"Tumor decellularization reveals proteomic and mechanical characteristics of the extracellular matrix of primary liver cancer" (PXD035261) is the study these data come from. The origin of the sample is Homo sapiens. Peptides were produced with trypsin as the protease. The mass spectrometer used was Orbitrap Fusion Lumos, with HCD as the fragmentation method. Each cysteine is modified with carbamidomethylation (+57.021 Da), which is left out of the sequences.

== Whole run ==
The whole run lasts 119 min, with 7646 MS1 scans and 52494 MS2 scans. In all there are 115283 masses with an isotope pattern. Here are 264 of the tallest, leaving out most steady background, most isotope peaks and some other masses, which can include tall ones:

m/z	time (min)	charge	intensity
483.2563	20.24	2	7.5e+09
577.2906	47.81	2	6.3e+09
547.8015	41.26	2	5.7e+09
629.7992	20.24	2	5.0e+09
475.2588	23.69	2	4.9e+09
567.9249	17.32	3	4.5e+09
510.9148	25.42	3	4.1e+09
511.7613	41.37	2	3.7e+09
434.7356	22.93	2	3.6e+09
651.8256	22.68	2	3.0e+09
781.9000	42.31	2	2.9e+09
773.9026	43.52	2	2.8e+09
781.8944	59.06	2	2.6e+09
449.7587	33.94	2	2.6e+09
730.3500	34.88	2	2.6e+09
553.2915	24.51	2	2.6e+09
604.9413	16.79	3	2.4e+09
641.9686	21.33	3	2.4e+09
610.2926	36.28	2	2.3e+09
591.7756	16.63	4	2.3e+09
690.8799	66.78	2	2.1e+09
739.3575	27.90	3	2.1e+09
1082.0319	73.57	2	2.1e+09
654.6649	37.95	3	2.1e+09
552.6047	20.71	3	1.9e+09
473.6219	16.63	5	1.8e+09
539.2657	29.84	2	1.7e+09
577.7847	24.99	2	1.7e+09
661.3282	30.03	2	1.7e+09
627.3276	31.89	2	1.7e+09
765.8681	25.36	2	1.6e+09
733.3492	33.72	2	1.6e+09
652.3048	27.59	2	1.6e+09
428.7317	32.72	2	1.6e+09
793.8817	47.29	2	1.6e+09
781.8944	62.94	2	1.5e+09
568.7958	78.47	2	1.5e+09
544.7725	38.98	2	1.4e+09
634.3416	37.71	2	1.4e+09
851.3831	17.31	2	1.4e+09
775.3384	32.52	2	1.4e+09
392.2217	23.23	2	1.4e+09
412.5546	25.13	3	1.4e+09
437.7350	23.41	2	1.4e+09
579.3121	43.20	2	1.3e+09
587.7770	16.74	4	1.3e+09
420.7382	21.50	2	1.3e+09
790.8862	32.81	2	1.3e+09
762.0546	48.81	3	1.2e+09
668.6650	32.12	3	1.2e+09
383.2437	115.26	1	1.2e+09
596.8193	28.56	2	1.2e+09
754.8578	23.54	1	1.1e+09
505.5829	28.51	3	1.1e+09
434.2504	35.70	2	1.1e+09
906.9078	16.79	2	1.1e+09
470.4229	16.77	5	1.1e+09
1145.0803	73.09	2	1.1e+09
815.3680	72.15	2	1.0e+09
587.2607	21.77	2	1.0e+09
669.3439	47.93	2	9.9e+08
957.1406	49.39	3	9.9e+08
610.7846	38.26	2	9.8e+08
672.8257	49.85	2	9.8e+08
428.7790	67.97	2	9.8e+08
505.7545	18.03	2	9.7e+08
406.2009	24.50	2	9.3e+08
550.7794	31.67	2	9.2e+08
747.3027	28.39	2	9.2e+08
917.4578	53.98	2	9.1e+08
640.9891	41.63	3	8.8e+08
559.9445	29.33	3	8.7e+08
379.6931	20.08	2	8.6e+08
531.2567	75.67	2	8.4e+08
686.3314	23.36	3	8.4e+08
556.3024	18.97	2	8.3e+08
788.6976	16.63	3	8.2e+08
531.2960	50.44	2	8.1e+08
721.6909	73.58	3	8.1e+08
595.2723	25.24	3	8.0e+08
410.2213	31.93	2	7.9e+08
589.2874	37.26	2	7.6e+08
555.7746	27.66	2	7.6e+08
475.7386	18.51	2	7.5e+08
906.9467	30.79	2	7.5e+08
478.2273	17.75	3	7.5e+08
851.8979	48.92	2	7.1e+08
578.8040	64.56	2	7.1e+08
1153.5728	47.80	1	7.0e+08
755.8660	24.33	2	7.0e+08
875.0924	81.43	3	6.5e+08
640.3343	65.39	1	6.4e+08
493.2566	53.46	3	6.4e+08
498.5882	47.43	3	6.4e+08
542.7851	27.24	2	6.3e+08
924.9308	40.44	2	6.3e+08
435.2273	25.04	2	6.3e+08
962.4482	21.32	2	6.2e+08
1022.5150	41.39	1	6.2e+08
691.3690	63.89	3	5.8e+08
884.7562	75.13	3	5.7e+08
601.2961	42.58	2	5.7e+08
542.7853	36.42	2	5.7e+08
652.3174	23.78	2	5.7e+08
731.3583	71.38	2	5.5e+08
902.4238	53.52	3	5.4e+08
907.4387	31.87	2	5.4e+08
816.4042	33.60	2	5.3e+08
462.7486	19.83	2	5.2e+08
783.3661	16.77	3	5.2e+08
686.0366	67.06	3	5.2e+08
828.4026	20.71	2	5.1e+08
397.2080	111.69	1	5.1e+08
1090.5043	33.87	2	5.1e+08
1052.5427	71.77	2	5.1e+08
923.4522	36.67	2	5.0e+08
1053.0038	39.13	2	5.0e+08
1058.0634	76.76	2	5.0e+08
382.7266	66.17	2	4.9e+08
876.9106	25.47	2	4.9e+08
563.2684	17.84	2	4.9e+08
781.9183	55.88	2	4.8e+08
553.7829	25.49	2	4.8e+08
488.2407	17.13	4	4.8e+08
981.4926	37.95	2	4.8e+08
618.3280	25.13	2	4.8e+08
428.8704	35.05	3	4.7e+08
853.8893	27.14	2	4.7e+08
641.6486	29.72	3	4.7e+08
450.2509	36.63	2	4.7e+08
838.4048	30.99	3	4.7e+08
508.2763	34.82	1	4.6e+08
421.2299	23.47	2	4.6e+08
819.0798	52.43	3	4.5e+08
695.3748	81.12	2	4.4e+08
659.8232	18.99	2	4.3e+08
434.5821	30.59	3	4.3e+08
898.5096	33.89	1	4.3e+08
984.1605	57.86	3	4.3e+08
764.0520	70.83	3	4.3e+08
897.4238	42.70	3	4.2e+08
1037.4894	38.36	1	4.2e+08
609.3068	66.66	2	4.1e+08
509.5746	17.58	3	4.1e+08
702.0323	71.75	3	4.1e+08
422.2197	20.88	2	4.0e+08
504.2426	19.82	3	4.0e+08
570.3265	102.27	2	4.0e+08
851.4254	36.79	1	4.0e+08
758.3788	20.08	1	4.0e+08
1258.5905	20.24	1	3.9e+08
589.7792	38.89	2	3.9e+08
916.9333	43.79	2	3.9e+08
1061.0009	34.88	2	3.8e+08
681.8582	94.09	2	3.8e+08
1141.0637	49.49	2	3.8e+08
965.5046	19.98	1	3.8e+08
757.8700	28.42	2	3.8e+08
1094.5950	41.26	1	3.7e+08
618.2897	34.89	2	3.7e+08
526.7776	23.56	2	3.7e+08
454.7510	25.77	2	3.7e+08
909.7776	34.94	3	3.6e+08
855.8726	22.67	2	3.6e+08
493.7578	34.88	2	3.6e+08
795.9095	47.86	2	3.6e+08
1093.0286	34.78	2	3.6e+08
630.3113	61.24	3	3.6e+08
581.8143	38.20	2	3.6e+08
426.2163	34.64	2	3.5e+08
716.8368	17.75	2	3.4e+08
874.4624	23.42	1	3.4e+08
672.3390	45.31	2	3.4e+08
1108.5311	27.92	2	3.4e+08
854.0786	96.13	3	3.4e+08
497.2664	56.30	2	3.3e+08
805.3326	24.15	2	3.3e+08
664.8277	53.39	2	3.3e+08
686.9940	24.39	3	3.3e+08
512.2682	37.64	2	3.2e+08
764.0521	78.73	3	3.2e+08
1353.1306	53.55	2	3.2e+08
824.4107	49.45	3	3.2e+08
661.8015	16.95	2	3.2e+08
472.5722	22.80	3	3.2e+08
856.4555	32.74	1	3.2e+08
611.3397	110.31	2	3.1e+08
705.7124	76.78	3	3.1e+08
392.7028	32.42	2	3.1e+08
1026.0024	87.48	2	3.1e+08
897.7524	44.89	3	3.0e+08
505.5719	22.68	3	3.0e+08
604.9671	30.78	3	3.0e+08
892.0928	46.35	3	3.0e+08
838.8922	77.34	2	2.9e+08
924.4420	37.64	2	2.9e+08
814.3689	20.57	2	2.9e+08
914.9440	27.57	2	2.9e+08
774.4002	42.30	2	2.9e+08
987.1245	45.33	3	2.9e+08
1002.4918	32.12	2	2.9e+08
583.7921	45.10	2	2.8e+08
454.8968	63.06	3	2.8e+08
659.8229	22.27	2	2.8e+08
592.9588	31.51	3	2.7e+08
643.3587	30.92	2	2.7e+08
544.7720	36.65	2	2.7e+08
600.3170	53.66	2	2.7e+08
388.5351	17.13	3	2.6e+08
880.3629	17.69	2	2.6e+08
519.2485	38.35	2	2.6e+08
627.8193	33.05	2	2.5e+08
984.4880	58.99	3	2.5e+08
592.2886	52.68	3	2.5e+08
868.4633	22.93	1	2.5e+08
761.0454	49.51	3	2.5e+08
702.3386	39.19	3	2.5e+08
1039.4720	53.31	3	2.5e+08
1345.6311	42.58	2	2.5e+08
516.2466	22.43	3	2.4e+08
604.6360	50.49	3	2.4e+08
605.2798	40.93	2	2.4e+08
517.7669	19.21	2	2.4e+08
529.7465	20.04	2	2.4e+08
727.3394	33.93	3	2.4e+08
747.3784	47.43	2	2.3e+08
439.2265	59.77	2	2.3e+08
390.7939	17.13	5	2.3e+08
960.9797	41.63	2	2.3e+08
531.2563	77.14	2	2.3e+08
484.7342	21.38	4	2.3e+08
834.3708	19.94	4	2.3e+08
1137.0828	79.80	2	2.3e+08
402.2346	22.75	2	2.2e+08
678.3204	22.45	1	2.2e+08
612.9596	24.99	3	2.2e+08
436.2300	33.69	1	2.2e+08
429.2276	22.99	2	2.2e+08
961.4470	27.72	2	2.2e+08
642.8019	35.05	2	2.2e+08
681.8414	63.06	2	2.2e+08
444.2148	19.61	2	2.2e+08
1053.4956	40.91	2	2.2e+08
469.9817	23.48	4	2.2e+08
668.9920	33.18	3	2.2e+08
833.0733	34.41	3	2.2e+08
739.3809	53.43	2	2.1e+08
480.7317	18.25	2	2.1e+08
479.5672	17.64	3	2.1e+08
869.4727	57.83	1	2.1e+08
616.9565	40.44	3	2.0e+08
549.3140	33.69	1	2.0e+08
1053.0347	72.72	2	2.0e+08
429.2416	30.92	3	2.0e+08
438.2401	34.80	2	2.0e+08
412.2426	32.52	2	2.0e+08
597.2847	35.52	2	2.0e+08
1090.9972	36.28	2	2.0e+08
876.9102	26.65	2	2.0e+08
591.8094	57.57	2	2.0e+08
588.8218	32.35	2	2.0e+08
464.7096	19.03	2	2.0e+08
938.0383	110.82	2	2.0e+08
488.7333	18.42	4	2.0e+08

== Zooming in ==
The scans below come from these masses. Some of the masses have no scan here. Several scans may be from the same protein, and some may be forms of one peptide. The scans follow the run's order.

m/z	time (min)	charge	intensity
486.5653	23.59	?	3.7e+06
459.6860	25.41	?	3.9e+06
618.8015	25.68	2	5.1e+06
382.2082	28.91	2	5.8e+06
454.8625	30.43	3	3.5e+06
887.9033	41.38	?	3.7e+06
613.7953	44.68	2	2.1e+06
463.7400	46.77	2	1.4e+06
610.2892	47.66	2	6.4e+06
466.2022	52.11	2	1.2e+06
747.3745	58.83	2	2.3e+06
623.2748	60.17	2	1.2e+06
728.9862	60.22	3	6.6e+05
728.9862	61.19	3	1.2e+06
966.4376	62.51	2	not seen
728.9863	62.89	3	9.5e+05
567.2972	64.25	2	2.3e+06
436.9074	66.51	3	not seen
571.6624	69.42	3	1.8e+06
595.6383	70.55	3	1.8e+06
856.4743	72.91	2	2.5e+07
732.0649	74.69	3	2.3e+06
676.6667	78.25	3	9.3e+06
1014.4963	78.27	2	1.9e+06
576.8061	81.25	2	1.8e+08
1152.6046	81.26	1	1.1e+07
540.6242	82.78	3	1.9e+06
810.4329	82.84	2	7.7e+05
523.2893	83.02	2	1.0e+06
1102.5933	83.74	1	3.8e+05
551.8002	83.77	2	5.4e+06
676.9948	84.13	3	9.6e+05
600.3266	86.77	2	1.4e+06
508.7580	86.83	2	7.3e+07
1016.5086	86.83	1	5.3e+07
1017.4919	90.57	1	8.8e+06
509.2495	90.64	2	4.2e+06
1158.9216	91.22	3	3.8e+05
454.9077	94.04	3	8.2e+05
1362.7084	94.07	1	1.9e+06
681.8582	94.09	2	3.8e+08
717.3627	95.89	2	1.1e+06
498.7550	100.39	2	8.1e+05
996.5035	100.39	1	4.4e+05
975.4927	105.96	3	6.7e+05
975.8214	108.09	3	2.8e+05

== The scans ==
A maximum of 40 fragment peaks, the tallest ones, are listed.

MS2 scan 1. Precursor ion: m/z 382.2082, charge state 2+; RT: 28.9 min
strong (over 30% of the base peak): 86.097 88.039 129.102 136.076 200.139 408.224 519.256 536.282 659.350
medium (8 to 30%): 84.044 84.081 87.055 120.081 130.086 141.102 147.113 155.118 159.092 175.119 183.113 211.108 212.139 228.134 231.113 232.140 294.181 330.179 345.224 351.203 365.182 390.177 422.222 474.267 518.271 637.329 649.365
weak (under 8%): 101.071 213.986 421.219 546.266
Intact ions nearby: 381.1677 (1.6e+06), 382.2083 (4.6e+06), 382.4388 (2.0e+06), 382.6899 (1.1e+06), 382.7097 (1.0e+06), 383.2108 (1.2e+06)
Labelled peaks: a2 200.139, y5-NH3 519.256, y4 408.224, y5 536.282, imm(L/I) 86.097, y1-H2O 129.102, imm(F) 120.081, y1 147.113, y6 649.365, b2 228.134, imm(K-NH3) 84.081, a1 87.055, y1-NH3 130.086, y3 351.203, y2 294.181, b2-NH3 211.108, internal QGGF 390.177, imm(Q-NH3) 84.044, imm(Q) 101.071
Match: NLQGGFK [near certain]
Source protein: Fibulin-5 (FBLN5, Q9UBX5)

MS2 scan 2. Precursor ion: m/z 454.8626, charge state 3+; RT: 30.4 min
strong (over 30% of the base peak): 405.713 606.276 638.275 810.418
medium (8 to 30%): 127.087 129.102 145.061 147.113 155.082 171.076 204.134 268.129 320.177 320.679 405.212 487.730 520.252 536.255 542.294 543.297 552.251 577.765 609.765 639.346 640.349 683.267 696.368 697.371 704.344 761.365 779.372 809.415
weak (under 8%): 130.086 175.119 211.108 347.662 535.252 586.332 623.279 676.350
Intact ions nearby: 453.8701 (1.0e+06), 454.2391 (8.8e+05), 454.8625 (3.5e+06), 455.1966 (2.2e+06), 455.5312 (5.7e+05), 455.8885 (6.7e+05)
Labelled peaks: y10-CH4SO²⁺ 606.276, y10²⁺ 638.275, y9-CH4SO²⁺ 577.765, y9²⁺ 609.765, y8-CH4SO²⁺ 520.252, y8²⁺ 552.251, y7²⁺ 487.730, b2 145.061, y1 175.119
Match: SGN[+0.9840]EGREFYM[+15.9949]R [very likely]
Source protein: Fibulin-5 (FBLN5, Q9UBX5)

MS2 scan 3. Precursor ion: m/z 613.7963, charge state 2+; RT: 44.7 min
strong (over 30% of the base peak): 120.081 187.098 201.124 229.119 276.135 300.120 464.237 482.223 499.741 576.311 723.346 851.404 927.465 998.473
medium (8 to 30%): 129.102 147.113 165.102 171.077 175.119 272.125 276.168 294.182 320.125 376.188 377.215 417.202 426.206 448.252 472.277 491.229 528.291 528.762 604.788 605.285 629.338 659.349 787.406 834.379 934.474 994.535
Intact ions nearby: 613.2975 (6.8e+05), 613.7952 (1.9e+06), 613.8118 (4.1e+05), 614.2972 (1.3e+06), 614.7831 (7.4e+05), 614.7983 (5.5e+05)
Labelled peaks: a2 201.124, y6 723.346, y8²⁺ 499.741, y8 998.473, y7 851.404, imm(F) 120.081, y5 576.311, b2 229.119, internal FQ 276.135, y8-CH4SO 934.474, y3 377.215, y7-CH4SO 787.406, y6-CH4SO 659.349, y4 448.252, y1 175.119, y7²⁺ 426.206, y7-H2O²⁺ 417.202, parent-NH3²⁺ 605.285, y2 276.168, y7-NH3 834.379, y8-NH3²⁺ 491.229, b3 376.188, parent-H2O²⁺ 604.788
Match: DIFQM[+15.9949]QATTR [near certain]
Source protein: Fibulin-5 (FBLN5, Q9UBX5)

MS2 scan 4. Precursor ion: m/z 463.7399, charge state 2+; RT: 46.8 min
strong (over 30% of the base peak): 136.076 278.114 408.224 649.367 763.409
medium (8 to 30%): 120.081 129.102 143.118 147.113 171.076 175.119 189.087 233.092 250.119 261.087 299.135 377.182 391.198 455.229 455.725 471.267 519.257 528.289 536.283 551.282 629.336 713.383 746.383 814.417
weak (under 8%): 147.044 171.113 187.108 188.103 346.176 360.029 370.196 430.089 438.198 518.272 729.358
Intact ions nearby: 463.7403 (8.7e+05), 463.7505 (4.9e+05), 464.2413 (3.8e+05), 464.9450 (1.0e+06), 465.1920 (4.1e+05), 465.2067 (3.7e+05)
Compared with scan 1, this peptide measures about 163.06 Da heavier. Recurring here: that scan's y1, y4, y5 and y6. Moved by the same mass: that scan's b2 to 391.198 (b3 here).
Labelled peaks: imm(Y) 136.076, y6 649.367, y7 763.409, b2 278.114, y4 408.224, a2 250.119, y7-NH3 746.383, y5 536.283, y1-H2O 129.102, imm(F) 120.081, b4 519.257, y1 147.113, b2-NH3 261.087, b3 391.198, parent-NH3²⁺ 455.229
Match: YNLQGGFK [near certain]
Source protein: Fibulin-5 (FBLN5, Q9UBX5)

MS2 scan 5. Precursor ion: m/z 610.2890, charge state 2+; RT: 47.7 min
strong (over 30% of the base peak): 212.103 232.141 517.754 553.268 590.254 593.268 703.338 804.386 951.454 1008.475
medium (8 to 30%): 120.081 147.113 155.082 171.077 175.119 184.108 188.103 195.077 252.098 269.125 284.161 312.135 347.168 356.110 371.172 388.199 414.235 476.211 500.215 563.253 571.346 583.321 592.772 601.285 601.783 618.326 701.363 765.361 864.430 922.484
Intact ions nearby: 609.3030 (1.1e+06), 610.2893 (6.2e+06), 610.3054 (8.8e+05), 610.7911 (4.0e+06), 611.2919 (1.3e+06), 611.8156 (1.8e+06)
Labelled peaks: y7 804.386, y10²⁺ 553.268, y6 703.338, y5 590.254, y9 1008.475, y8 951.454, y2 232.141, b2 212.103, parent-H2O²⁺ iso1 601.783, b3 269.125, b3-NH3 252.098, internal PG 155.082, parent-H2O²⁺ 601.285, a2 184.108, b2-NH3 195.077, y4 476.211, y3 347.168, imm(F) 120.081, b5-NH3 500.215, y1 175.119
Match: NPGFTLNEDGR [near certain]
Source protein: Fibulin-5 (FBLN5, Q9UBX5)

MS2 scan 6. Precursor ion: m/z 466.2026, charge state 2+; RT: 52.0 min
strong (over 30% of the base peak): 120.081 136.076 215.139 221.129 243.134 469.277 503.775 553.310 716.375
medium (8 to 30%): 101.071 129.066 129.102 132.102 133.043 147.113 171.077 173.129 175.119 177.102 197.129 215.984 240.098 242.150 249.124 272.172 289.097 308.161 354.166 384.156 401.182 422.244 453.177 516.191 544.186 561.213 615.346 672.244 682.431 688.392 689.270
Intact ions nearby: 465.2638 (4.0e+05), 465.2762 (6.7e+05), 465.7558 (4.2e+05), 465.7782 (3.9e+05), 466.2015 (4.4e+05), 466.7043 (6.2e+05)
Labelled peaks: imm(Y) 136.076, y2-NH3 243.134, b4 544.186, b3 384.156, y1 132.102, y2-H2O 242.150, imm(Q) 101.071, a4 516.191, b5 672.244, imm(C(cam)) 133.043
Match: YGYCQQL [toss-up]
Source protein: Fibulin-5 (FBLN5, Q9UBX5), if the peptide is right

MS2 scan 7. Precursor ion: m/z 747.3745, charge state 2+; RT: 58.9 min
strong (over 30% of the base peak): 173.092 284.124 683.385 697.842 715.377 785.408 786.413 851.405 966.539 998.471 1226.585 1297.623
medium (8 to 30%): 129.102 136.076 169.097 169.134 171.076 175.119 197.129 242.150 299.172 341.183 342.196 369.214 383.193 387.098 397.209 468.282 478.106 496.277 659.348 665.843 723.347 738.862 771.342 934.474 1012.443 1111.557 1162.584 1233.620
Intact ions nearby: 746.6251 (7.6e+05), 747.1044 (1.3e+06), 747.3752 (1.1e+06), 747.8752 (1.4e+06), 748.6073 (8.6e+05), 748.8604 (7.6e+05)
Compared with scan 3, the neutral mass is about 267.16 Da heavier. Recurring here: that scan's y1, y6, y7 and y8. Shifted by that mass: scan 3's b2 to 496.277 (b5 here).
Labelled peaks: y12²⁺ 697.842, y8 998.471, internal PAD 284.124, parent-CH4SO²⁺ 715.377, y11 1297.623, y7 851.405, y10 1226.585, y8-CH4SO 934.474, b4 383.193, y12-CH4SO²⁺ 665.843, internal PADI 397.209, y9 1111.557, b2 197.129, y6 723.347, y1 175.119, y10-CH4SO 1162.584, a5 468.282, y11-CH4SO 1233.620, y6-CH4SO 659.348, b5 496.277, a2 169.134, parent-NH3²⁺ 738.862
Match: VPADIFQM[+15.9949]QATTR [near certain]
Source protein: Fibulin-5 (FBLN5, Q9UBX5)

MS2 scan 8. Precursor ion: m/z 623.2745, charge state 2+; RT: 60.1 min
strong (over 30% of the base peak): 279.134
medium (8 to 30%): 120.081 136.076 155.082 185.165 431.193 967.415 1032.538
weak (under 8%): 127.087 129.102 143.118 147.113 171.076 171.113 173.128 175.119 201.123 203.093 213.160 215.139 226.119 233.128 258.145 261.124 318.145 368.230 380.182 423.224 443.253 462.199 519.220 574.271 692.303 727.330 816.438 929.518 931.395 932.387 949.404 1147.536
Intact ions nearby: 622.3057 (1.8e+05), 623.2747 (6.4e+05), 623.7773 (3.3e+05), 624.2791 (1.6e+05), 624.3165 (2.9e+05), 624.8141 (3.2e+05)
Labelled peaks: y2 279.134, imm(Y) 136.076, b9 967.415, b2 155.082, a2 127.087, b9-H2O 949.404, b5 519.220, y3 380.182, y6 727.330, internal PYSN 462.199, y2-H2O 261.124, b3 318.145
Match: GPYSNPYSTPY [near certain]
Source protein: Fibulin-5 (FBLN5, Q9UBX5)

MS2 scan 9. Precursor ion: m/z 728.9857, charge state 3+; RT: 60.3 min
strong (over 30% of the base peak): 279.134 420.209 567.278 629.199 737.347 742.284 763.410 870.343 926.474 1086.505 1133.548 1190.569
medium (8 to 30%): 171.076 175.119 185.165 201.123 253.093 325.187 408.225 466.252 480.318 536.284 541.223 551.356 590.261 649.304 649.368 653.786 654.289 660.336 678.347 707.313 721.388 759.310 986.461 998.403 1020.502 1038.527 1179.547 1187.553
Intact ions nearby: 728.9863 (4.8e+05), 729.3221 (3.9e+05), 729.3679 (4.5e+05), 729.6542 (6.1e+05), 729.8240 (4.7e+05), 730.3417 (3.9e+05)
Relative to scan 4, this peptide measures about 1258.47 Da heavier. Recurring here: scan 4's y4, y5, y6 and y7.
Labelled peaks: b5 629.199, y8 926.474, b6 742.284, b7 870.343, y7 763.410, y9 1086.505, y10 1187.553, y4 408.225, b2 253.093, y6²⁺ 325.187, y5 536.284, y6 649.368, b8 998.403, b9-H2O²⁺ 541.223, y11-H2O²⁺ 649.304
Match: N[+0.9840]HTCN[+0.9840]LQQTCYNLQGGFK [very likely]
Source protein: Fibulin-5 (FBLN5, Q9UBX5)

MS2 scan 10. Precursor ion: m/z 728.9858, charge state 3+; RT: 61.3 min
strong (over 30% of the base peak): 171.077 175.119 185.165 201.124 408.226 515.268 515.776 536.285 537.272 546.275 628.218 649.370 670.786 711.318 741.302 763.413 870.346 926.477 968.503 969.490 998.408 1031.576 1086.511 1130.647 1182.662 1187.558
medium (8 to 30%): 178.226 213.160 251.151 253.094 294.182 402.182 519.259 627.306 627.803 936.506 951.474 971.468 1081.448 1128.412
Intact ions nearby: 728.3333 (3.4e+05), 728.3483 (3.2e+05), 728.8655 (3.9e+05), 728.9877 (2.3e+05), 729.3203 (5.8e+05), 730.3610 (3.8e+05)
Same precursor as scan 9. A modification may sit on another residue here, which would move the fragments between the two sites. Recurring here: scan 9's b8, y4, y5, y6, y7, y8, y9 and y10.
Labelled peaks: b6 741.302, y8 926.477, b7 870.346, y9 1086.511, b5 628.218, y10 1187.558, y4 408.226, y7 763.413, b8 998.408, y5 536.285, y6 649.370, y2 294.182, b9-H2O 1081.448, y5-NH3 519.259, b2 253.094
Match: N[+0.9840]HTCNLQ[+0.9840]QTCYNLQGGFK [very likely]
Source protein: Fibulin-5 (FBLN5, Q9UBX5)

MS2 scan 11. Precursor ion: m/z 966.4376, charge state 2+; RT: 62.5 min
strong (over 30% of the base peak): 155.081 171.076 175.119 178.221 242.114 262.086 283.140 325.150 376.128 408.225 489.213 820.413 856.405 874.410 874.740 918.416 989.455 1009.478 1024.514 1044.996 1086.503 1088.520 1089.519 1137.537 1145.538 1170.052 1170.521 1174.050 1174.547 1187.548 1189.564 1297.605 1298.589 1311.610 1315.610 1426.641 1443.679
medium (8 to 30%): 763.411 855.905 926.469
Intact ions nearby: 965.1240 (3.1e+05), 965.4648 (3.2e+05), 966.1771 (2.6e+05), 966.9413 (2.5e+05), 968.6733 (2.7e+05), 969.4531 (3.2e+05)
Compared with scan 9, this peptide measures about 253.07 Da lighter. Recurring here: scan 9's y4, y7, y8, y9 and y10. Shifted by that mass: that scan's b5 to 376.128 (b3 here), b6 to 489.213 (b4 here).
Labelled peaks: y10 1187.548, y11 1315.610, b2 262.086, y4 408.225, y12 1443.679, b4 489.213, y11-NH3 1298.589, b3 376.128, y10-NH3 1170.521, y12-NH3 1426.641, y11-H2O 1297.605, y9 1086.503, y8 926.469, y7 763.411
Match: TCNLQQTCYNLQGGFK [near certain]
Source protein: Fibulin-5 (FBLN5, Q9UBX5)

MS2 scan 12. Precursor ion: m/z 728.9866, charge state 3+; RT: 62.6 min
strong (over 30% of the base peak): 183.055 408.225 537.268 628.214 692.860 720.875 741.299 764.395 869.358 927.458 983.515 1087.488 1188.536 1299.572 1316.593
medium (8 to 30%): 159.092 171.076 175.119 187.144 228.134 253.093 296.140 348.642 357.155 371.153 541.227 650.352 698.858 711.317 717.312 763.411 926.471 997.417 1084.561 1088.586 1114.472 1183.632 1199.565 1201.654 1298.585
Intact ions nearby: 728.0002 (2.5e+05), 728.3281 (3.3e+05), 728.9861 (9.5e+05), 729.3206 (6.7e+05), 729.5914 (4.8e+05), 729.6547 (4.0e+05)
The same precursor as scan 10. A modification may sit on another residue here, which would move the fragments between the two sites. Shared peaks include scan 10's b2, b5, b6 and y4.
Labelled peaks: y9 1087.488, y8 927.458, b5 628.214, b6 741.299, y10 1188.536, b7 869.358, y7 764.395, y4 408.225, y11 1316.593, y5 537.268, y11-NH3 1299.572, y6 650.352, b8 997.417, b2 253.093, b6²⁺ 371.153, internal NL 228.134, b9-NH3²⁺ 541.227, y11-H2O 1298.585
Match: N[+0.9840]HTCNLQQTCYNLQ[+0.9840]GGFK [very likely]; else NHTCN[+0.9840]LQQTCYNLQ[+0.9840]GGFK [long shot]
Source protein: Fibulin-5 (FBLN5, Q9UBX5)

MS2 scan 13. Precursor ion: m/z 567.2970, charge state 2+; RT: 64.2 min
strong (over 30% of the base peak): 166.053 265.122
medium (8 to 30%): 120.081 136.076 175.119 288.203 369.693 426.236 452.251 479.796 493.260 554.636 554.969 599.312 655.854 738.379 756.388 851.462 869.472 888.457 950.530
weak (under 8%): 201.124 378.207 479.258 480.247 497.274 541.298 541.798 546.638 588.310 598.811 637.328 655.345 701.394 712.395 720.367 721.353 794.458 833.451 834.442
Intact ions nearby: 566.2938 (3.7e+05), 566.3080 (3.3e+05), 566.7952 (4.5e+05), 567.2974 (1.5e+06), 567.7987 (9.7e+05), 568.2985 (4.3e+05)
Labelled peaks: y1 166.053, y2 265.122, b8-H2O 738.379, b9-H2O 851.462, b10-H2O 950.530, b9 869.472, b8 756.388, y2-CH4SO 201.124, b5-NH3 480.247, y4 479.258, y6 637.328, b7 655.345, y3 378.207, b5 497.274
Match: QTGPISATLVM[+15.9949] [near certain]
Source protein: Fibulin-5 (FBLN5, Q9UBX5)

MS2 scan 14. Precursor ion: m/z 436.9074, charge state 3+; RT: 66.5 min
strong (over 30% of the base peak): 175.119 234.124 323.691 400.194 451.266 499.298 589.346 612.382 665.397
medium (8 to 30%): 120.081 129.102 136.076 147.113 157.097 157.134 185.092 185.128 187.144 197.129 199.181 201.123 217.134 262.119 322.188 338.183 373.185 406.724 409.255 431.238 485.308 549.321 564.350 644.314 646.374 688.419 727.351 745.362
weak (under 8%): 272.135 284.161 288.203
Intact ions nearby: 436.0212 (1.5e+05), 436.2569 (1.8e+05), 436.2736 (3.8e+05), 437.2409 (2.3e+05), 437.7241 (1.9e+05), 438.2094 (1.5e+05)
Labelled peaks: b3 400.194, y5 665.397, y3 451.266, y1 175.119, imm(F) 120.081, imm(Y) 136.076, y4 564.350, y2 338.183, b6²⁺ 373.185, b5 644.314, b6-H2O 727.351, b6 745.362, b2 272.135
Match: RDQPFTILYR [near certain]
Source protein: Fibulin-5 (FBLN5, Q9UBX5)

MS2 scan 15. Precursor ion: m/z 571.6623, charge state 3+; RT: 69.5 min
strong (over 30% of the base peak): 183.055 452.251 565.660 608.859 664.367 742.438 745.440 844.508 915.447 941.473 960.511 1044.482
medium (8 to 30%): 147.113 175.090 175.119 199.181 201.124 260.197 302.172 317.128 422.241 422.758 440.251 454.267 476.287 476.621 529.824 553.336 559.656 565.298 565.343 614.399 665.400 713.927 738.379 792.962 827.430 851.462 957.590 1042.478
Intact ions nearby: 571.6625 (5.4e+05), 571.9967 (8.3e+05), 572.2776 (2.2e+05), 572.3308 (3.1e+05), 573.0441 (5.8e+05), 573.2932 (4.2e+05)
Against scan 13, this peptide measures about 579.39 Da heavier. Moved by the same mass: scan 13's y1 to 745.440 (y6 here), y2 to 844.508 (y7 here), y3 to 957.590 (y8 here).
Labelled peaks: y11²⁺ 608.859, parent-H2O³⁺ 565.660, y6 745.440, y7 844.508, y14²⁺ 742.438, y5 614.399, y13²⁺ 713.927, y10²⁺ 565.343, y12²⁺ 665.400, y13³⁺ iso1 476.621, y13³⁺ 476.287, y1 147.113, y8 957.590, y2 260.197, b8-H2O 738.379, b9-H2O 851.462, y9²⁺ 529.824, internal IS 201.124, y15²⁺ 792.962, y7²⁺ 422.758
Match: QTGPISATLVMTRPIK [near certain]
Source protein: Fibulin-5 (FBLN5, Q9UBX5)

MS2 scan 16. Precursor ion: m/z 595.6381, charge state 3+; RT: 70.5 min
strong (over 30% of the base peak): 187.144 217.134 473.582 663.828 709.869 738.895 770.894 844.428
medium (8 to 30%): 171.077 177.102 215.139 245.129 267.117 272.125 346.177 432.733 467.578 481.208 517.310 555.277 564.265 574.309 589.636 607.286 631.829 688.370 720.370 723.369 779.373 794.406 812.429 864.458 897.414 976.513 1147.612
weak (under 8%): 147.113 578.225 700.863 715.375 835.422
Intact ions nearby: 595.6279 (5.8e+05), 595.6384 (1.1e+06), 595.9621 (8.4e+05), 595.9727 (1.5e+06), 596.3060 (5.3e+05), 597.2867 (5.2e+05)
Labelled peaks: y13²⁺ 770.894, a2 217.134, y13-CH4SO²⁺ 738.895, y14²⁺ 844.428, internal TI-CO 187.144, y11²⁺ 663.828, parent-CH4SO³⁺ 574.309, y12²⁺ 720.370, y14-CH4SO²⁺ 812.429, b2 245.129, parent-H2O³⁺ 589.636, y10²⁺ 607.286, b3 346.177, y5 517.310, y7 779.373, internal TI 215.139, y11-CH4SO²⁺ 631.829, y12-CH4SO²⁺ 688.370, y7-CH4SO 715.375, y14-H2O²⁺ 835.422
Match: PFTILYRDM[+15.9949]DVVSGR [near certain]
Source protein: Fibulin-5 (FBLN5, Q9UBX5)

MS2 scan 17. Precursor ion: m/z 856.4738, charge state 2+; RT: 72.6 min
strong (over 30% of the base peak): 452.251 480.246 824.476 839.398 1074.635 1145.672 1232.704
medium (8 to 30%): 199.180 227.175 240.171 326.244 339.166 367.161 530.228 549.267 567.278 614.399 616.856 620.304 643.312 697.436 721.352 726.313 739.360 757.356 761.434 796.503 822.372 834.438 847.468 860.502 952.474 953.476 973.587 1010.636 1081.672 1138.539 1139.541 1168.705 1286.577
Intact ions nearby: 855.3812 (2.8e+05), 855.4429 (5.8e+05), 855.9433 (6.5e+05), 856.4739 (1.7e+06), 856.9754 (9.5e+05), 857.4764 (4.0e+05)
Labelled peaks: parent-CH4SO²⁺ 824.476, a5 452.251, y11 1232.704, y9 1074.635, y10 1145.672, b5 480.246, y11-CH4SO 1168.705, y7 860.502, y6 761.434, b6 567.278, y8 973.587, parent-H2O²⁺ 847.468, y11²⁺ 616.856, y9-CH4SO 1010.636, y10-CH4SO 1081.672, b6-H2O 549.267, b4 367.161, a4 339.166, b8-H2O 721.352, b7-H2O 620.304, b8 739.360, b9-H2O 834.438, y6-CH4SO 697.436, y7-CH4SO 796.503, y5 614.399
Match: [-17.0265]-QTGPISATLVM[+15.9949]TRPIK [near certain]
Source protein: Fibulin-5 (FBLN5, Q9UBX5)

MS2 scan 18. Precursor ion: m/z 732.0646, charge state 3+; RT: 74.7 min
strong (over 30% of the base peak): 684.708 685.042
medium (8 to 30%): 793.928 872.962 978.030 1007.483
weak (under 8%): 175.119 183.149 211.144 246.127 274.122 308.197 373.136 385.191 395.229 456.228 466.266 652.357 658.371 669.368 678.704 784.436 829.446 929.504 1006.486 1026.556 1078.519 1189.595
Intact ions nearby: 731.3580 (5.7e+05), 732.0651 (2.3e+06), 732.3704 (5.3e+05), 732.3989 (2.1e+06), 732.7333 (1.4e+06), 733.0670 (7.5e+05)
Labelled peaks: y18³⁺ iso1 685.042, y18³⁺ 684.708, y17²⁺ 978.030, y13²⁺ 793.928, y15²⁺ 872.962, y17³⁺ 652.357, y16²⁺ 929.504, y14²⁺ 829.446, y18²⁺ 1026.556, internal PPL 308.197, internal PPLSA 466.266, y5 658.371, y1 175.119, internal PPLS 395.229
Match: AAPPLSAPNYPTISRPLICR [very likely]
Source protein: Fibulin-5 (FBLN5, Q9UBX5)

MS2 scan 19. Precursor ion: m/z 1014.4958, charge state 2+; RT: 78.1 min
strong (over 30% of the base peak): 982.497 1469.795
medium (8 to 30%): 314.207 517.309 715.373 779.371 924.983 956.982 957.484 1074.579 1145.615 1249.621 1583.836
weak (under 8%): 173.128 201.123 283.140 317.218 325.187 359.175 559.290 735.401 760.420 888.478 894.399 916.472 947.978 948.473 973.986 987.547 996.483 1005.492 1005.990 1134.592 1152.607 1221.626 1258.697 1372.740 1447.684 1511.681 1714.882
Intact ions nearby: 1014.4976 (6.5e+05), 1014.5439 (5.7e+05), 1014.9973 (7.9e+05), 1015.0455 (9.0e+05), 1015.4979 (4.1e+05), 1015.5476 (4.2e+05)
Labelled peaks: parent-CH4SO²⁺ 982.497, y16²⁺ iso1 957.484, b10 1249.621, y16-CH4SO²⁺ 924.983, y16²⁺ 956.982, y5 517.309, y7 779.371, y7-CH4SO 715.373, parent-NH3²⁺ 1005.990, b12-CH4SO 1447.684, b9 1134.592, y16-NH3²⁺ 948.473, b12 1511.681, parent-H2O²⁺ 1005.492, y8 894.399, b9-NH3²⁺ 559.290, y16-H2O²⁺ 947.978, a10 1221.626
Match: DQPFTILYRDM[+15.9949]DVVSGR [very likely]
Source protein: Fibulin-5 (FBLN5, Q9UBX5)

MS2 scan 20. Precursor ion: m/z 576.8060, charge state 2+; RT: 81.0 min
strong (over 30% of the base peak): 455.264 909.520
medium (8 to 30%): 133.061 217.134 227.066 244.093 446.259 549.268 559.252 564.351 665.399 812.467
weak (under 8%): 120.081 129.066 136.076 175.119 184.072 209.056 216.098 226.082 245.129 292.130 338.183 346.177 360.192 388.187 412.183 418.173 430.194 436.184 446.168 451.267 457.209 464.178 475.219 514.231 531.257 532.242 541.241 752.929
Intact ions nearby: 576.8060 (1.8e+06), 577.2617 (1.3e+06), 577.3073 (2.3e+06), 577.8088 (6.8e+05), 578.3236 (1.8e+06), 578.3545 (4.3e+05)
Against scan 14, the neutral mass is about 156.10 Da lighter. The peaks in common include scan 14's y1, y2, y3, y4 and y5. Moved by the same mass: that scan's b3 to 244.093 (b2 here).
Labelled peaks: y7 909.520, y7²⁺ 455.264, y5 665.399, b2 244.093, y6 812.467, b2-NH3 227.066, y7-H2O²⁺ 446.259, internal PF-CO 217.134, y4 564.351, y3 451.267, internal PF 245.129, b2-H2O 226.082, imm(F) 120.081, y1 175.119, internal PFT 346.177, y2 338.183, imm(Y) 136.076, a2 216.098
Match: DQPFTILYR [near certain]
Source protein: Fibulin-5 (FBLN5, Q9UBX5)

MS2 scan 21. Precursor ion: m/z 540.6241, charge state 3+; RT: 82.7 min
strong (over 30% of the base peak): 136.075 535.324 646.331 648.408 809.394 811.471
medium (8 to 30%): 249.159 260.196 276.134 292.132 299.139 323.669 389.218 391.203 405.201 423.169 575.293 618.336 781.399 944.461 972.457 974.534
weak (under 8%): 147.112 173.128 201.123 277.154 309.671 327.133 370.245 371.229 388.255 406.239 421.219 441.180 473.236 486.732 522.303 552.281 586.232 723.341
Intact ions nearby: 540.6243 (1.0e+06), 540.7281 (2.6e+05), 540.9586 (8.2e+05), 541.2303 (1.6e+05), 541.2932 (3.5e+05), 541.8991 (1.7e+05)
Labelled peaks: imm(Y) 136.075, b6 646.331, b7 809.394, y4 535.324, y5 648.408, y6 811.471, b8 972.457, b5 575.293, a6 618.336, a7 781.399, internal IFQ 389.218, internal YI-CO 249.159, b7²⁺ 405.201, internal FQ 276.134, internal YY-CO 299.139, b6²⁺ 323.669, y2 260.196, y7 974.534, a8 944.461, y3 388.255, b8²⁺ 486.732, internal YY 327.133, internal YI 277.154, y3-NH3 371.229, y6²⁺ 406.239, y1 147.112, y3-H2O 370.245, internal YIFQ 552.281, b3 421.219
Match: TRYPGAYYIFQIK [near certain]
Source protein: Fibulin-5 (FBLN5, Q9UBX5)

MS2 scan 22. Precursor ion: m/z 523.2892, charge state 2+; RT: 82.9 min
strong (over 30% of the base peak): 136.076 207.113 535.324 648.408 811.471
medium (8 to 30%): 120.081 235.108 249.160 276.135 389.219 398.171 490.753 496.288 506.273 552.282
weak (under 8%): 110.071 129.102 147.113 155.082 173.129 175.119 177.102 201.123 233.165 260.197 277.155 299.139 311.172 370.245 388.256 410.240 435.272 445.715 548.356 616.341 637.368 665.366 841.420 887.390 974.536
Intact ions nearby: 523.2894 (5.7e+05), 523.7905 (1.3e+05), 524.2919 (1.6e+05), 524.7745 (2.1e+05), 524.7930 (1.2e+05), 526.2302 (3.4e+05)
Relative to scan 21, the neutral mass is about 574.29 Da lighter. The peaks in common include that scan's y1, y2, y3, y4, y5, y6 and y7. Shifted by that mass: scan 21's b7 to 235.108 (b2 here), b8 to 398.171 (b3 here).
Labelled peaks: y6 811.471, a2 207.113, imm(Y) 136.076, y4 535.324, y5 648.408, b2 235.108, imm(F) 120.081, internal YI-CO 249.160, internal IFQ 389.219, b3 398.171, internal YIFQ 552.282, internal FQ 276.135, internal YI 277.155, y2 260.197, y3 388.256, y1-H2O 129.102, y1 147.113, y7 974.536, y3-H2O 370.245
Match: AYYIFQIK [near certain]
Source protein: Fibulin-5 (FBLN5, Q9UBX5)

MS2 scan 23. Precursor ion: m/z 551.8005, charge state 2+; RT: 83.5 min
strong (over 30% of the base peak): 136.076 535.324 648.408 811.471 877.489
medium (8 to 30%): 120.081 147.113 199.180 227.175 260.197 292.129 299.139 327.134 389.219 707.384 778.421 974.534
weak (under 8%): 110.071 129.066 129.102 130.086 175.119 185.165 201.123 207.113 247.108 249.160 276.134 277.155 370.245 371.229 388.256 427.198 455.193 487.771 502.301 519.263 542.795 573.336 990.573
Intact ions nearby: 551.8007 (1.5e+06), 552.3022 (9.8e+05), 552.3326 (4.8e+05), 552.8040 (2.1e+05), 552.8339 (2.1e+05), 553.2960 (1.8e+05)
Compared with scan 22, this peptide measures about 57.02 Da heavier. Shared peaks include scan 22's y1, y2, y3, y4, y5, y6 and y7. Shifted by that mass: scan 22's b2 to 292.129 (b3 here), b3 to 455.193 (b4 here).
Labelled peaks: imm(Y) 136.076, y5 648.408, y6 811.471, y4 535.324, internal YY-CO 299.139, b3 292.129, y7 974.534, imm(F) 120.081, internal YY 327.134, internal IFQ 389.219, y2 260.197, y1 147.113, internal FQ 276.134, a4 427.198, y3 388.256, b4 455.193, parent-H2O²⁺ 542.795, b2 129.066, y1-H2O 129.102, y3-H2O 370.245, y7²⁺ 487.771, internal IFQI 502.301, y3-NH3 371.229, internal YI-CO 249.160, internal YI 277.155, y1-NH3 130.086
Match: GAYYIFQIK [near certain]
Source protein: Fibulin-5 (FBLN5, Q9UBX5)

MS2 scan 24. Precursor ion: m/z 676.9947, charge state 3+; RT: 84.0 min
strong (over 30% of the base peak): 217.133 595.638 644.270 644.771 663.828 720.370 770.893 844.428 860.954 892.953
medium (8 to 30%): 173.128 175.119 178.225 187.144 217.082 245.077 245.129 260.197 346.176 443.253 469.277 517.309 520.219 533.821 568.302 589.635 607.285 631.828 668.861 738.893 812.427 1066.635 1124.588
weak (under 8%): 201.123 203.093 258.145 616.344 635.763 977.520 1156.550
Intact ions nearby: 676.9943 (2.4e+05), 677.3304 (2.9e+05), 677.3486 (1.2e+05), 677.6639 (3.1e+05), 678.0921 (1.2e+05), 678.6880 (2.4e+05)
Relative to scan 16, the neutral mass is about 244.07 Da heavier. Shared peaks include scan 16's y5, y10²⁺, y11²⁺, y12²⁺, y13²⁺ and y14²⁺.
Labelled peaks: y13²⁺ 770.893, y15²⁺ 892.953, y15³⁺ 595.638, y11²⁺ 663.828, y14²⁺ 844.428, y12²⁺ 720.370, internal PF-CO 217.133, y15-CH4SO²⁺ 860.954, a2 217.082, y13-CH4SO²⁺ 738.893, y10²⁺ 607.285, internal PF 245.129, y14-CH4SO²⁺ 812.427, b2 245.077, y1 175.119, internal PFT 346.176, y5 517.309, y11-CH4SO²⁺ 631.828
Match: DQ[+0.9840]PFTILYRDM[+15.9949]DVVSGR [near certain]
Source protein: Fibulin-5 (FBLN5, Q9UBX5)

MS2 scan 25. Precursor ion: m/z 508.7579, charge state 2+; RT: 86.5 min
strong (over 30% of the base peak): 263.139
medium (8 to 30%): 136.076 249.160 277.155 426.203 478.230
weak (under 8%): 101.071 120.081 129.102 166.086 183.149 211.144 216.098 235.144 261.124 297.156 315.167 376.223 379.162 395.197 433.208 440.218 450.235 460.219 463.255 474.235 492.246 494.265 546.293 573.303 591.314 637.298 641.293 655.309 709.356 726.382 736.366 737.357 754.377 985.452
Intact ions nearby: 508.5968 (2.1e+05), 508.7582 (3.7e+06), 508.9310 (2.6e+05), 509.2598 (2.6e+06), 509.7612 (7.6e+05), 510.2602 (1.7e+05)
Labelled peaks: y2 263.139, imm(Y) 136.076, a2 249.160, b2 277.155, y3 426.203, internal YVSQ 478.230, b5 591.314, internal SQY 379.162, internal SQ 216.098, b6 754.377, b3 376.223, y5 641.293, internal VSQ 315.167, internal VSQ-H2O 297.156, imm(F) 120.081, b5-H2O 573.303, b6-H2O 736.366, imm(Q) 101.071, b4 463.255, b6-NH3 737.357, y1 166.086, internal YP 261.124, a6 726.382
Match: IYVSQYPF [near certain]
Source protein: Fibulin-5 (FBLN5, Q9UBX5)

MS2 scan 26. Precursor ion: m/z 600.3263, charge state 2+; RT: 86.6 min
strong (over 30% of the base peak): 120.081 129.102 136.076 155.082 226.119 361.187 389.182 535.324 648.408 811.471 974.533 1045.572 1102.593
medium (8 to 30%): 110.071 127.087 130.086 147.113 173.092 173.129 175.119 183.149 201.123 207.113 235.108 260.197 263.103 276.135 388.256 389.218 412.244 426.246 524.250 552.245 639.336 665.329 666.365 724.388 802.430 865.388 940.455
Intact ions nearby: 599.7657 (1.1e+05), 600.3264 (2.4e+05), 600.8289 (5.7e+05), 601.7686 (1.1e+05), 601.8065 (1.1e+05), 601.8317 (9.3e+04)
Compared with scan 23, the neutral mass is about 97.05 Da heavier. The peaks in common include scan 23's y1, y2, y3, y4, y5, y6 and y7. Shifted by that mass: scan 23's b2 to 226.119 (b3 here), b3 to 389.182 (b4 here), b4 to 552.245 (b5 here).
Labelled peaks: y9 1102.593, b3 226.119, y6 811.471, b2 155.082, imm(F) 120.081, y7 974.533, y4 535.324, a4 361.187, imm(Y) 136.076, y8 1045.572, y5 648.408, b4 389.182, y1-H2O 129.102, b5 552.245, y1 147.113, b6 665.329, y2 260.197, b8 940.455, a5 524.250, y3 388.256, internal FQ 276.135, a2 127.087, y1-NH3 130.086, internal IFQ 389.218, internal AY 235.108, internal AY-CO 207.113
Match: PGAYYIFQIK [near certain]
Source protein: Fibulin-5 (FBLN5, Q9UBX5)

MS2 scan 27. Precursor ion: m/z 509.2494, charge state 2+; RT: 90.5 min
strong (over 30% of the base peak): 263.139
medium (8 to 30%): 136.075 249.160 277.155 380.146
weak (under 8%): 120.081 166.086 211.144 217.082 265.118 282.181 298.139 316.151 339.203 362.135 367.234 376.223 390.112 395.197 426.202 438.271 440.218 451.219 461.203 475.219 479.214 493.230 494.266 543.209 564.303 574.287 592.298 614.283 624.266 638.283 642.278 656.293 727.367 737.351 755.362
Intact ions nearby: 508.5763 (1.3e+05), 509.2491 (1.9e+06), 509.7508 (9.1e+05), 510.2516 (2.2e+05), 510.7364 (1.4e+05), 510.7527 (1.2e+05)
Against scan 25, the neutral mass is about 0.98 Da heavier. The peaks in common include scan 25's b2, b3, y1, y2 and y3. Moved by the same mass: that scan's b5 to 592.298, b6 to 755.362, y5 to 642.278.
Labelled peaks: y2 263.139, imm(Y) 136.075, a2 249.160, b2 277.155, internal SQ[+0.9840]Y 380.146, internal YVSQ[+0.9840] 479.214, y3 426.202, imm(F) 120.081, b5 592.298, b5-H2O 574.287, b3 376.223, b6 755.362, internal VSQ[+0.9840]-H2O 298.139, internal VSQ[+0.9840] 316.151, y5 642.278, b6-H2O 737.351, a6 727.367, y1 166.086, internal SQ[+0.9840]Y-H2O 362.135, a5 564.303, y5-H2O 624.266, internal SQ[+0.9840] 217.082
Match: IYVSQ[+0.9840]YPF [near certain]
Source protein: Fibulin-5 (FBLN5, Q9UBX5)

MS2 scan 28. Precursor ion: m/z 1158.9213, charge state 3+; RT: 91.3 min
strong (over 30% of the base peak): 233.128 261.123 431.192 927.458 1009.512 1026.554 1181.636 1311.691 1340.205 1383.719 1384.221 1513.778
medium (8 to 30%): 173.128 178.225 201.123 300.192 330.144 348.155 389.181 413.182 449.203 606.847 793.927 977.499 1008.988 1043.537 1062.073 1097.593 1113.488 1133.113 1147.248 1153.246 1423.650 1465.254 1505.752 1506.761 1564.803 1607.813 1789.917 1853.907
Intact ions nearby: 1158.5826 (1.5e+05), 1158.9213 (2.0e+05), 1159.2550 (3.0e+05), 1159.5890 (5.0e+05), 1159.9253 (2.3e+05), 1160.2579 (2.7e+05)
Labelled peaks: y18²⁺ 1026.554, y28²⁺ 1513.778, y22²⁺ 1181.636, y26²⁺ iso1 1384.221, y25²⁺ 1340.205, y24²⁺ 1311.691, y26²⁺ 1383.719, b4-H2O 431.192, b2 261.123, a2 233.128, y19²⁺ 1062.073, b3 348.155, b4 449.203, y30²⁺ 1607.813, y13²⁺ 793.927, y20²⁺ 1097.593, b14 1423.650, internal LS-CO 173.128, y10²⁺ 606.847, y27²⁺ 1465.254, parent-NH3³⁺ 1153.246, internal LS 201.123, b3-H2O 330.144, y21²⁺ 1133.113, b10 1113.488, b29-NH3²⁺ 1505.752
Match: PYSTPYSGPYPAAAPPLSAPNYPTISRPLICR [very likely]
Source protein: Fibulin-5 (FBLN5, Q9UBX5)

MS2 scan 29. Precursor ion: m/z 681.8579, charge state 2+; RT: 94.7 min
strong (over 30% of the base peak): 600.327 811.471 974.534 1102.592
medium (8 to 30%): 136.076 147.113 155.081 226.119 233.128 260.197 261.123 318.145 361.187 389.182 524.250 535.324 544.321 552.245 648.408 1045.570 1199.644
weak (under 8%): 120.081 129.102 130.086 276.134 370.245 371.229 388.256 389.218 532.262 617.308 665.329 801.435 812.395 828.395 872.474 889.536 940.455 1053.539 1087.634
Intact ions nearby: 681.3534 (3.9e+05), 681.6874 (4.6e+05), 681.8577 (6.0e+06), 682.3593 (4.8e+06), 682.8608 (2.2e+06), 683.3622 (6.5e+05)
Against scan 26, this peptide measures about 163.06 Da heavier. Recurring here: that scan's y2, y3, y4, y5, y6, y7, y8 and y9. Moved by the same mass: that scan's b2 to 318.145 (b3 here), b3 to 389.182 (b4 here), b4 to 552.245 (b5 here), b6 to 828.395 (b7 here).
Labelled peaks: y10²⁺ 600.327, y9 1102.592, y7 974.534, y6 811.471, imm(Y) 136.076, y4 535.324, b4 389.182, a2 233.128, a4 361.187, internal PGA 226.119, y5 648.408, y8 1045.570, y10 1199.644, b5 552.245, b2 261.123, y2 260.197, internal PG 155.081, b3 318.145, a5 524.250, y1 147.113, b7 828.395, internal PGAYYI 665.329, y3 388.256, imm(F) 120.081, internal FQ 276.134, y1-H2O 129.102, y1-NH3 130.086, internal IFQ 389.218, y3-NH3 371.229, y3-H2O 370.245
Match: YPGAYYIFQIK [near certain]
Source protein: Fibulin-5 (FBLN5, Q9UBX5)

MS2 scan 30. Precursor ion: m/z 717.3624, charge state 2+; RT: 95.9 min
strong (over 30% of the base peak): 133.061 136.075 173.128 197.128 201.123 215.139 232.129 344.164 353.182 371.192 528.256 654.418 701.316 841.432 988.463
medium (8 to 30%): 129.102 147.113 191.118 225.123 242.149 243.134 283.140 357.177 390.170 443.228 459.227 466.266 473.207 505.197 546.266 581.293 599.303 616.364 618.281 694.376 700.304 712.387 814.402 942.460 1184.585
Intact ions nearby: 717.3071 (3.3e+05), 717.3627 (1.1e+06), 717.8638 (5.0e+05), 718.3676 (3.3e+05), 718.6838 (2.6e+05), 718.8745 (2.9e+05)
Labelled peaks: b3-H2O 353.182, y1 133.061, a2 215.139, y2 232.129, b8 988.463, b3 371.192, b7 841.432, internal TV 201.123, internal TV-CO 173.128, b5 599.303, b5-H2O 581.293, b10-H2O 1184.585, internal IQ 242.149, b6 712.387, b2 243.134, internal QLD 357.177, b2-H2O 225.123, internal DLEM[+15.9949] 505.197, internal LEM[+15.9949] 390.170, b4-H2O 466.266, b6-H2O 694.376
Match: EIQLDLEM[+15.9949]ITVN [near certain]
Source protein: Fibulin-5 (FBLN5, Q9UBX5)

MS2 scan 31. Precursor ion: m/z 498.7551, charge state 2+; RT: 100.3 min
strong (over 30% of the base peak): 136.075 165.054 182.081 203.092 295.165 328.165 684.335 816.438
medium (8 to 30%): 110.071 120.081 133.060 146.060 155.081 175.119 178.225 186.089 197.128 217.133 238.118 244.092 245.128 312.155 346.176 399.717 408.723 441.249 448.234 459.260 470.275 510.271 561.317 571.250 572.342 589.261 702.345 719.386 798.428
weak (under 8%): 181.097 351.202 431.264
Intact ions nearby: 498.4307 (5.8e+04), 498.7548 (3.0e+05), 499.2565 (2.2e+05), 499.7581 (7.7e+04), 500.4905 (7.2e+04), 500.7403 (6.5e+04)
Compared with scan 20, the neutral mass is about 156.10 Da lighter. Shared peaks include that scan's b2. Moved by the same mass: that scan's y2 to 182.081 (y1 here), y3 to 295.165 (y2 here).
Labelled peaks: y1 182.081, imm(Y) 136.075, internal PFT-H2O 328.165, b6-H2O 684.335, y2 295.165, b5-H2O 571.250, internal PFT 346.176, b2 244.092, imm(F) 120.081, b5 589.261, internal PFTI 459.260, b6 702.345, internal PFTIL 572.342
Match: DQPFTILY [near certain]
Source protein: Fibulin-5 (FBLN5, Q9UBX5)

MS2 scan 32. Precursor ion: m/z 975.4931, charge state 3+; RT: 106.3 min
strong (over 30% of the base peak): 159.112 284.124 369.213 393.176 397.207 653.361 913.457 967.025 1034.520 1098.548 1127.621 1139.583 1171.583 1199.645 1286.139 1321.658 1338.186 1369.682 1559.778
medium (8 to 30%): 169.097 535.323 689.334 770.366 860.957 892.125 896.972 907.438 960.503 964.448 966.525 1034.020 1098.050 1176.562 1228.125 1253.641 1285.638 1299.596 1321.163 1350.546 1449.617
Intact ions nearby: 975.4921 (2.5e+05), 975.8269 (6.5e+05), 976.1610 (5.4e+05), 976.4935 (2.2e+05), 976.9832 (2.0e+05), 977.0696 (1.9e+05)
Labelled peaks: internal PAD 284.124, y23³⁺ 913.457, y19²⁺ 1171.583, y18²⁺ iso1 1098.548, y21²⁺ iso1 1286.139, a2 159.112, y23²⁺ 1369.682, y17²⁺ iso1 1034.520, y22²⁺ iso1 1321.658, internal PADI 397.207, y10 1199.645, y19-CH4SO²⁺ 1139.583, y18²⁺ 1098.050, y21²⁺ 1285.638, y4 535.323, y17²⁺ 1034.020, y20²⁺ 1228.125, y22²⁺ 1321.163, y16²⁺ 960.503, y14²⁺ 860.957, y21-CH4SO²⁺ 1253.641, b2-H2O 169.097
Match: SVPADIFQM[+15.9949]QATTRYPGAYYIFQIK [very likely]
Source protein: Fibulin-5 (FBLN5, Q9UBX5)

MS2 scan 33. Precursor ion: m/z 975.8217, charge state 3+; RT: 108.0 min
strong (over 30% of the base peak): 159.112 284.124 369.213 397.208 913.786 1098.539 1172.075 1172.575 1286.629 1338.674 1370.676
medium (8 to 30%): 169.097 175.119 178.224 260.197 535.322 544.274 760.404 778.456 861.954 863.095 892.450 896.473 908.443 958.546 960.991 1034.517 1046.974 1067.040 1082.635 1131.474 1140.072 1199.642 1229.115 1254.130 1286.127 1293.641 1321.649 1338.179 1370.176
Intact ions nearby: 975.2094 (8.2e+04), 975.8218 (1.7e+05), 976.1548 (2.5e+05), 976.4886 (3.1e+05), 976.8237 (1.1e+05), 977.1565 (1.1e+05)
Compared with scan 32, the neutral mass is about 0.99 Da heavier. Shared peaks include scan 32's y4 and y10. Moved by the same mass, divided by the ion's charge: scan 32's y16²⁺ to 960.991, y17²⁺ to 1034.517, y18²⁺ to 1098.539, y19²⁺ to 1172.075, y21²⁺ to 1286.127.
Labelled peaks: y19²⁺ iso1 1172.575, internal PAD 284.124, y23³⁺ 913.786, y19²⁺ 1172.075, y23²⁺ iso1 1370.676, y21²⁺ iso1 1286.629, a2 159.112, y18²⁺ 1098.539, y23-CH4SO²⁺ iso1 1338.674, internal PADI 397.208, y10 1199.642, y17²⁺ 1034.517, y21²⁺ 1286.127, y19-CH4SO²⁺ 1140.072, b2-H2O 169.097, y15²⁺ 896.473, y4 535.322, y23²⁺ 1370.176, y22²⁺ 1321.649, y2 260.197, y16²⁺ 960.991, internal PADIF 544.274, y21-CH4SO²⁺ 1254.130, y23-CH4SO²⁺ 1338.179
Match: SVPADIFQM[+15.9949]Q[+0.9840]ATTRYPGAYYIFQIK [very likely]
Source protein: Fibulin-5 (FBLN5, Q9UBX5)

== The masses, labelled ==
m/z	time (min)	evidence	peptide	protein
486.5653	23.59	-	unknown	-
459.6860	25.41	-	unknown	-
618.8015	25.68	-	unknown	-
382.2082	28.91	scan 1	NLQGGFK	FBLN5
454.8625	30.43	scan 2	SGN[+0.9840]EGREFYM[+15.9949]R	FBLN5
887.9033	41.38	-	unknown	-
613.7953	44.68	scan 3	DIFQM[+15.9949]QATTR	FBLN5
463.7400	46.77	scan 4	YNLQGGFK	FBLN5
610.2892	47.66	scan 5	NPGFTLNEDGR	FBLN5
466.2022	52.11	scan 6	YGYCQQL (uncertain)	FBLN5, if the peptide is right
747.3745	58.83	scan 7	VPADIFQM[+15.9949]QATTR	FBLN5
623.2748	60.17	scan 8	GPYSNPYSTPY	FBLN5
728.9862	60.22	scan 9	N[+0.9840]HTCN[+0.9840]LQQTCYNLQGGFK	FBLN5
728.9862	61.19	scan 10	N[+0.9840]HTCNLQ[+0.9840]QTCYNLQGGFK	FBLN5
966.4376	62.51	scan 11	TCNLQQTCYNLQGGFK	FBLN5
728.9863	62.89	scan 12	N[+0.9840]HTCNLQQTCYNLQ[+0.9840]GGFK (site uncertain)	FBLN5
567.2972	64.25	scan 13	QTGPISATLVM[+15.9949]	FBLN5
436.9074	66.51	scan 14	RDQPFTILYR	FBLN5
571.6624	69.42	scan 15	QTGPISATLVMTRPIK	FBLN5
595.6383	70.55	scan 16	PFTILYRDM[+15.9949]DVVSGR	FBLN5
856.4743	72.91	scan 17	[-17.0265]-QTGPISATLVM[+15.9949]TRPIK	FBLN5
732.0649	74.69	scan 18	AAPPLSAPNYPTISRPLICR	FBLN5
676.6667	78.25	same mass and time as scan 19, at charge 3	DQPFTILYRDM[+15.9949]DVVSGR	FBLN5
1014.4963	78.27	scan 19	DQPFTILYRDM[+15.9949]DVVSGR	FBLN5
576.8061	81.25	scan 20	DQPFTILYR	FBLN5
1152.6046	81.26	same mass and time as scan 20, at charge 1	DQPFTILYR	FBLN5
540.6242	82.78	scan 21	TRYPGAYYIFQIK	FBLN5
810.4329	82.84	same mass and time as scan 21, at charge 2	TRYPGAYYIFQIK	FBLN5
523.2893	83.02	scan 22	AYYIFQIK	FBLN5
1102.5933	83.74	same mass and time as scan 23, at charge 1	GAYYIFQIK	FBLN5
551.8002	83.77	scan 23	GAYYIFQIK	FBLN5
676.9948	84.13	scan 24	DQ[+0.9840]PFTILYRDM[+15.9949]DVVSGR	FBLN5
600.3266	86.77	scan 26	PGAYYIFQIK	FBLN5
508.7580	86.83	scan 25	IYVSQYPF	FBLN5
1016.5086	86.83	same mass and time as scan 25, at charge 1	IYVSQYPF	FBLN5
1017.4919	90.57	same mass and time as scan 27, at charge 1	IYVSQ[+0.9840]YPF	FBLN5
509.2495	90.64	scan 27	IYVSQ[+0.9840]YPF	FBLN5
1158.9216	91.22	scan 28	PYSTPYSGPYPAAAPPLSAPNYPTISRPLICR	FBLN5
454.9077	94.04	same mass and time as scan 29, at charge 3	YPGAYYIFQIK	FBLN5
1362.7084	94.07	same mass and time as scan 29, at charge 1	YPGAYYIFQIK	FBLN5
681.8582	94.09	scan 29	YPGAYYIFQIK	FBLN5
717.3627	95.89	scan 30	EIQLDLEM[+15.9949]ITVN	FBLN5
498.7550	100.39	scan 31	DQPFTILY	FBLN5
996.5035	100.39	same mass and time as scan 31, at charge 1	DQPFTILY	FBLN5
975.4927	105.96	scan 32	SVPADIFQM[+15.9949]QATTRYPGAYYIFQIK	FBLN5
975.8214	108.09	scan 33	SVPADIFQM[+15.9949]Q[+0.9840]ATTRYPGAYYIFQIK	FBLN5

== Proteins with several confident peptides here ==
- Scans 1, 2, 3, 4, 5, 7, 8, 9, 10, 11, 12, 13, 14, 15, 16, 17, 18, 19, 20, 21, 22, 23, 24, 25, 26, 27, 28, 29, 30, 31, 32 and 33: 26 peptides of Fibulin-5 (FBLN5, Q9UBX5). These scans cover residues 78-114, 193-203, 296-313, 342-411, 415-426 and 441-448 of its 448 residues. Scan 6 may belong here too.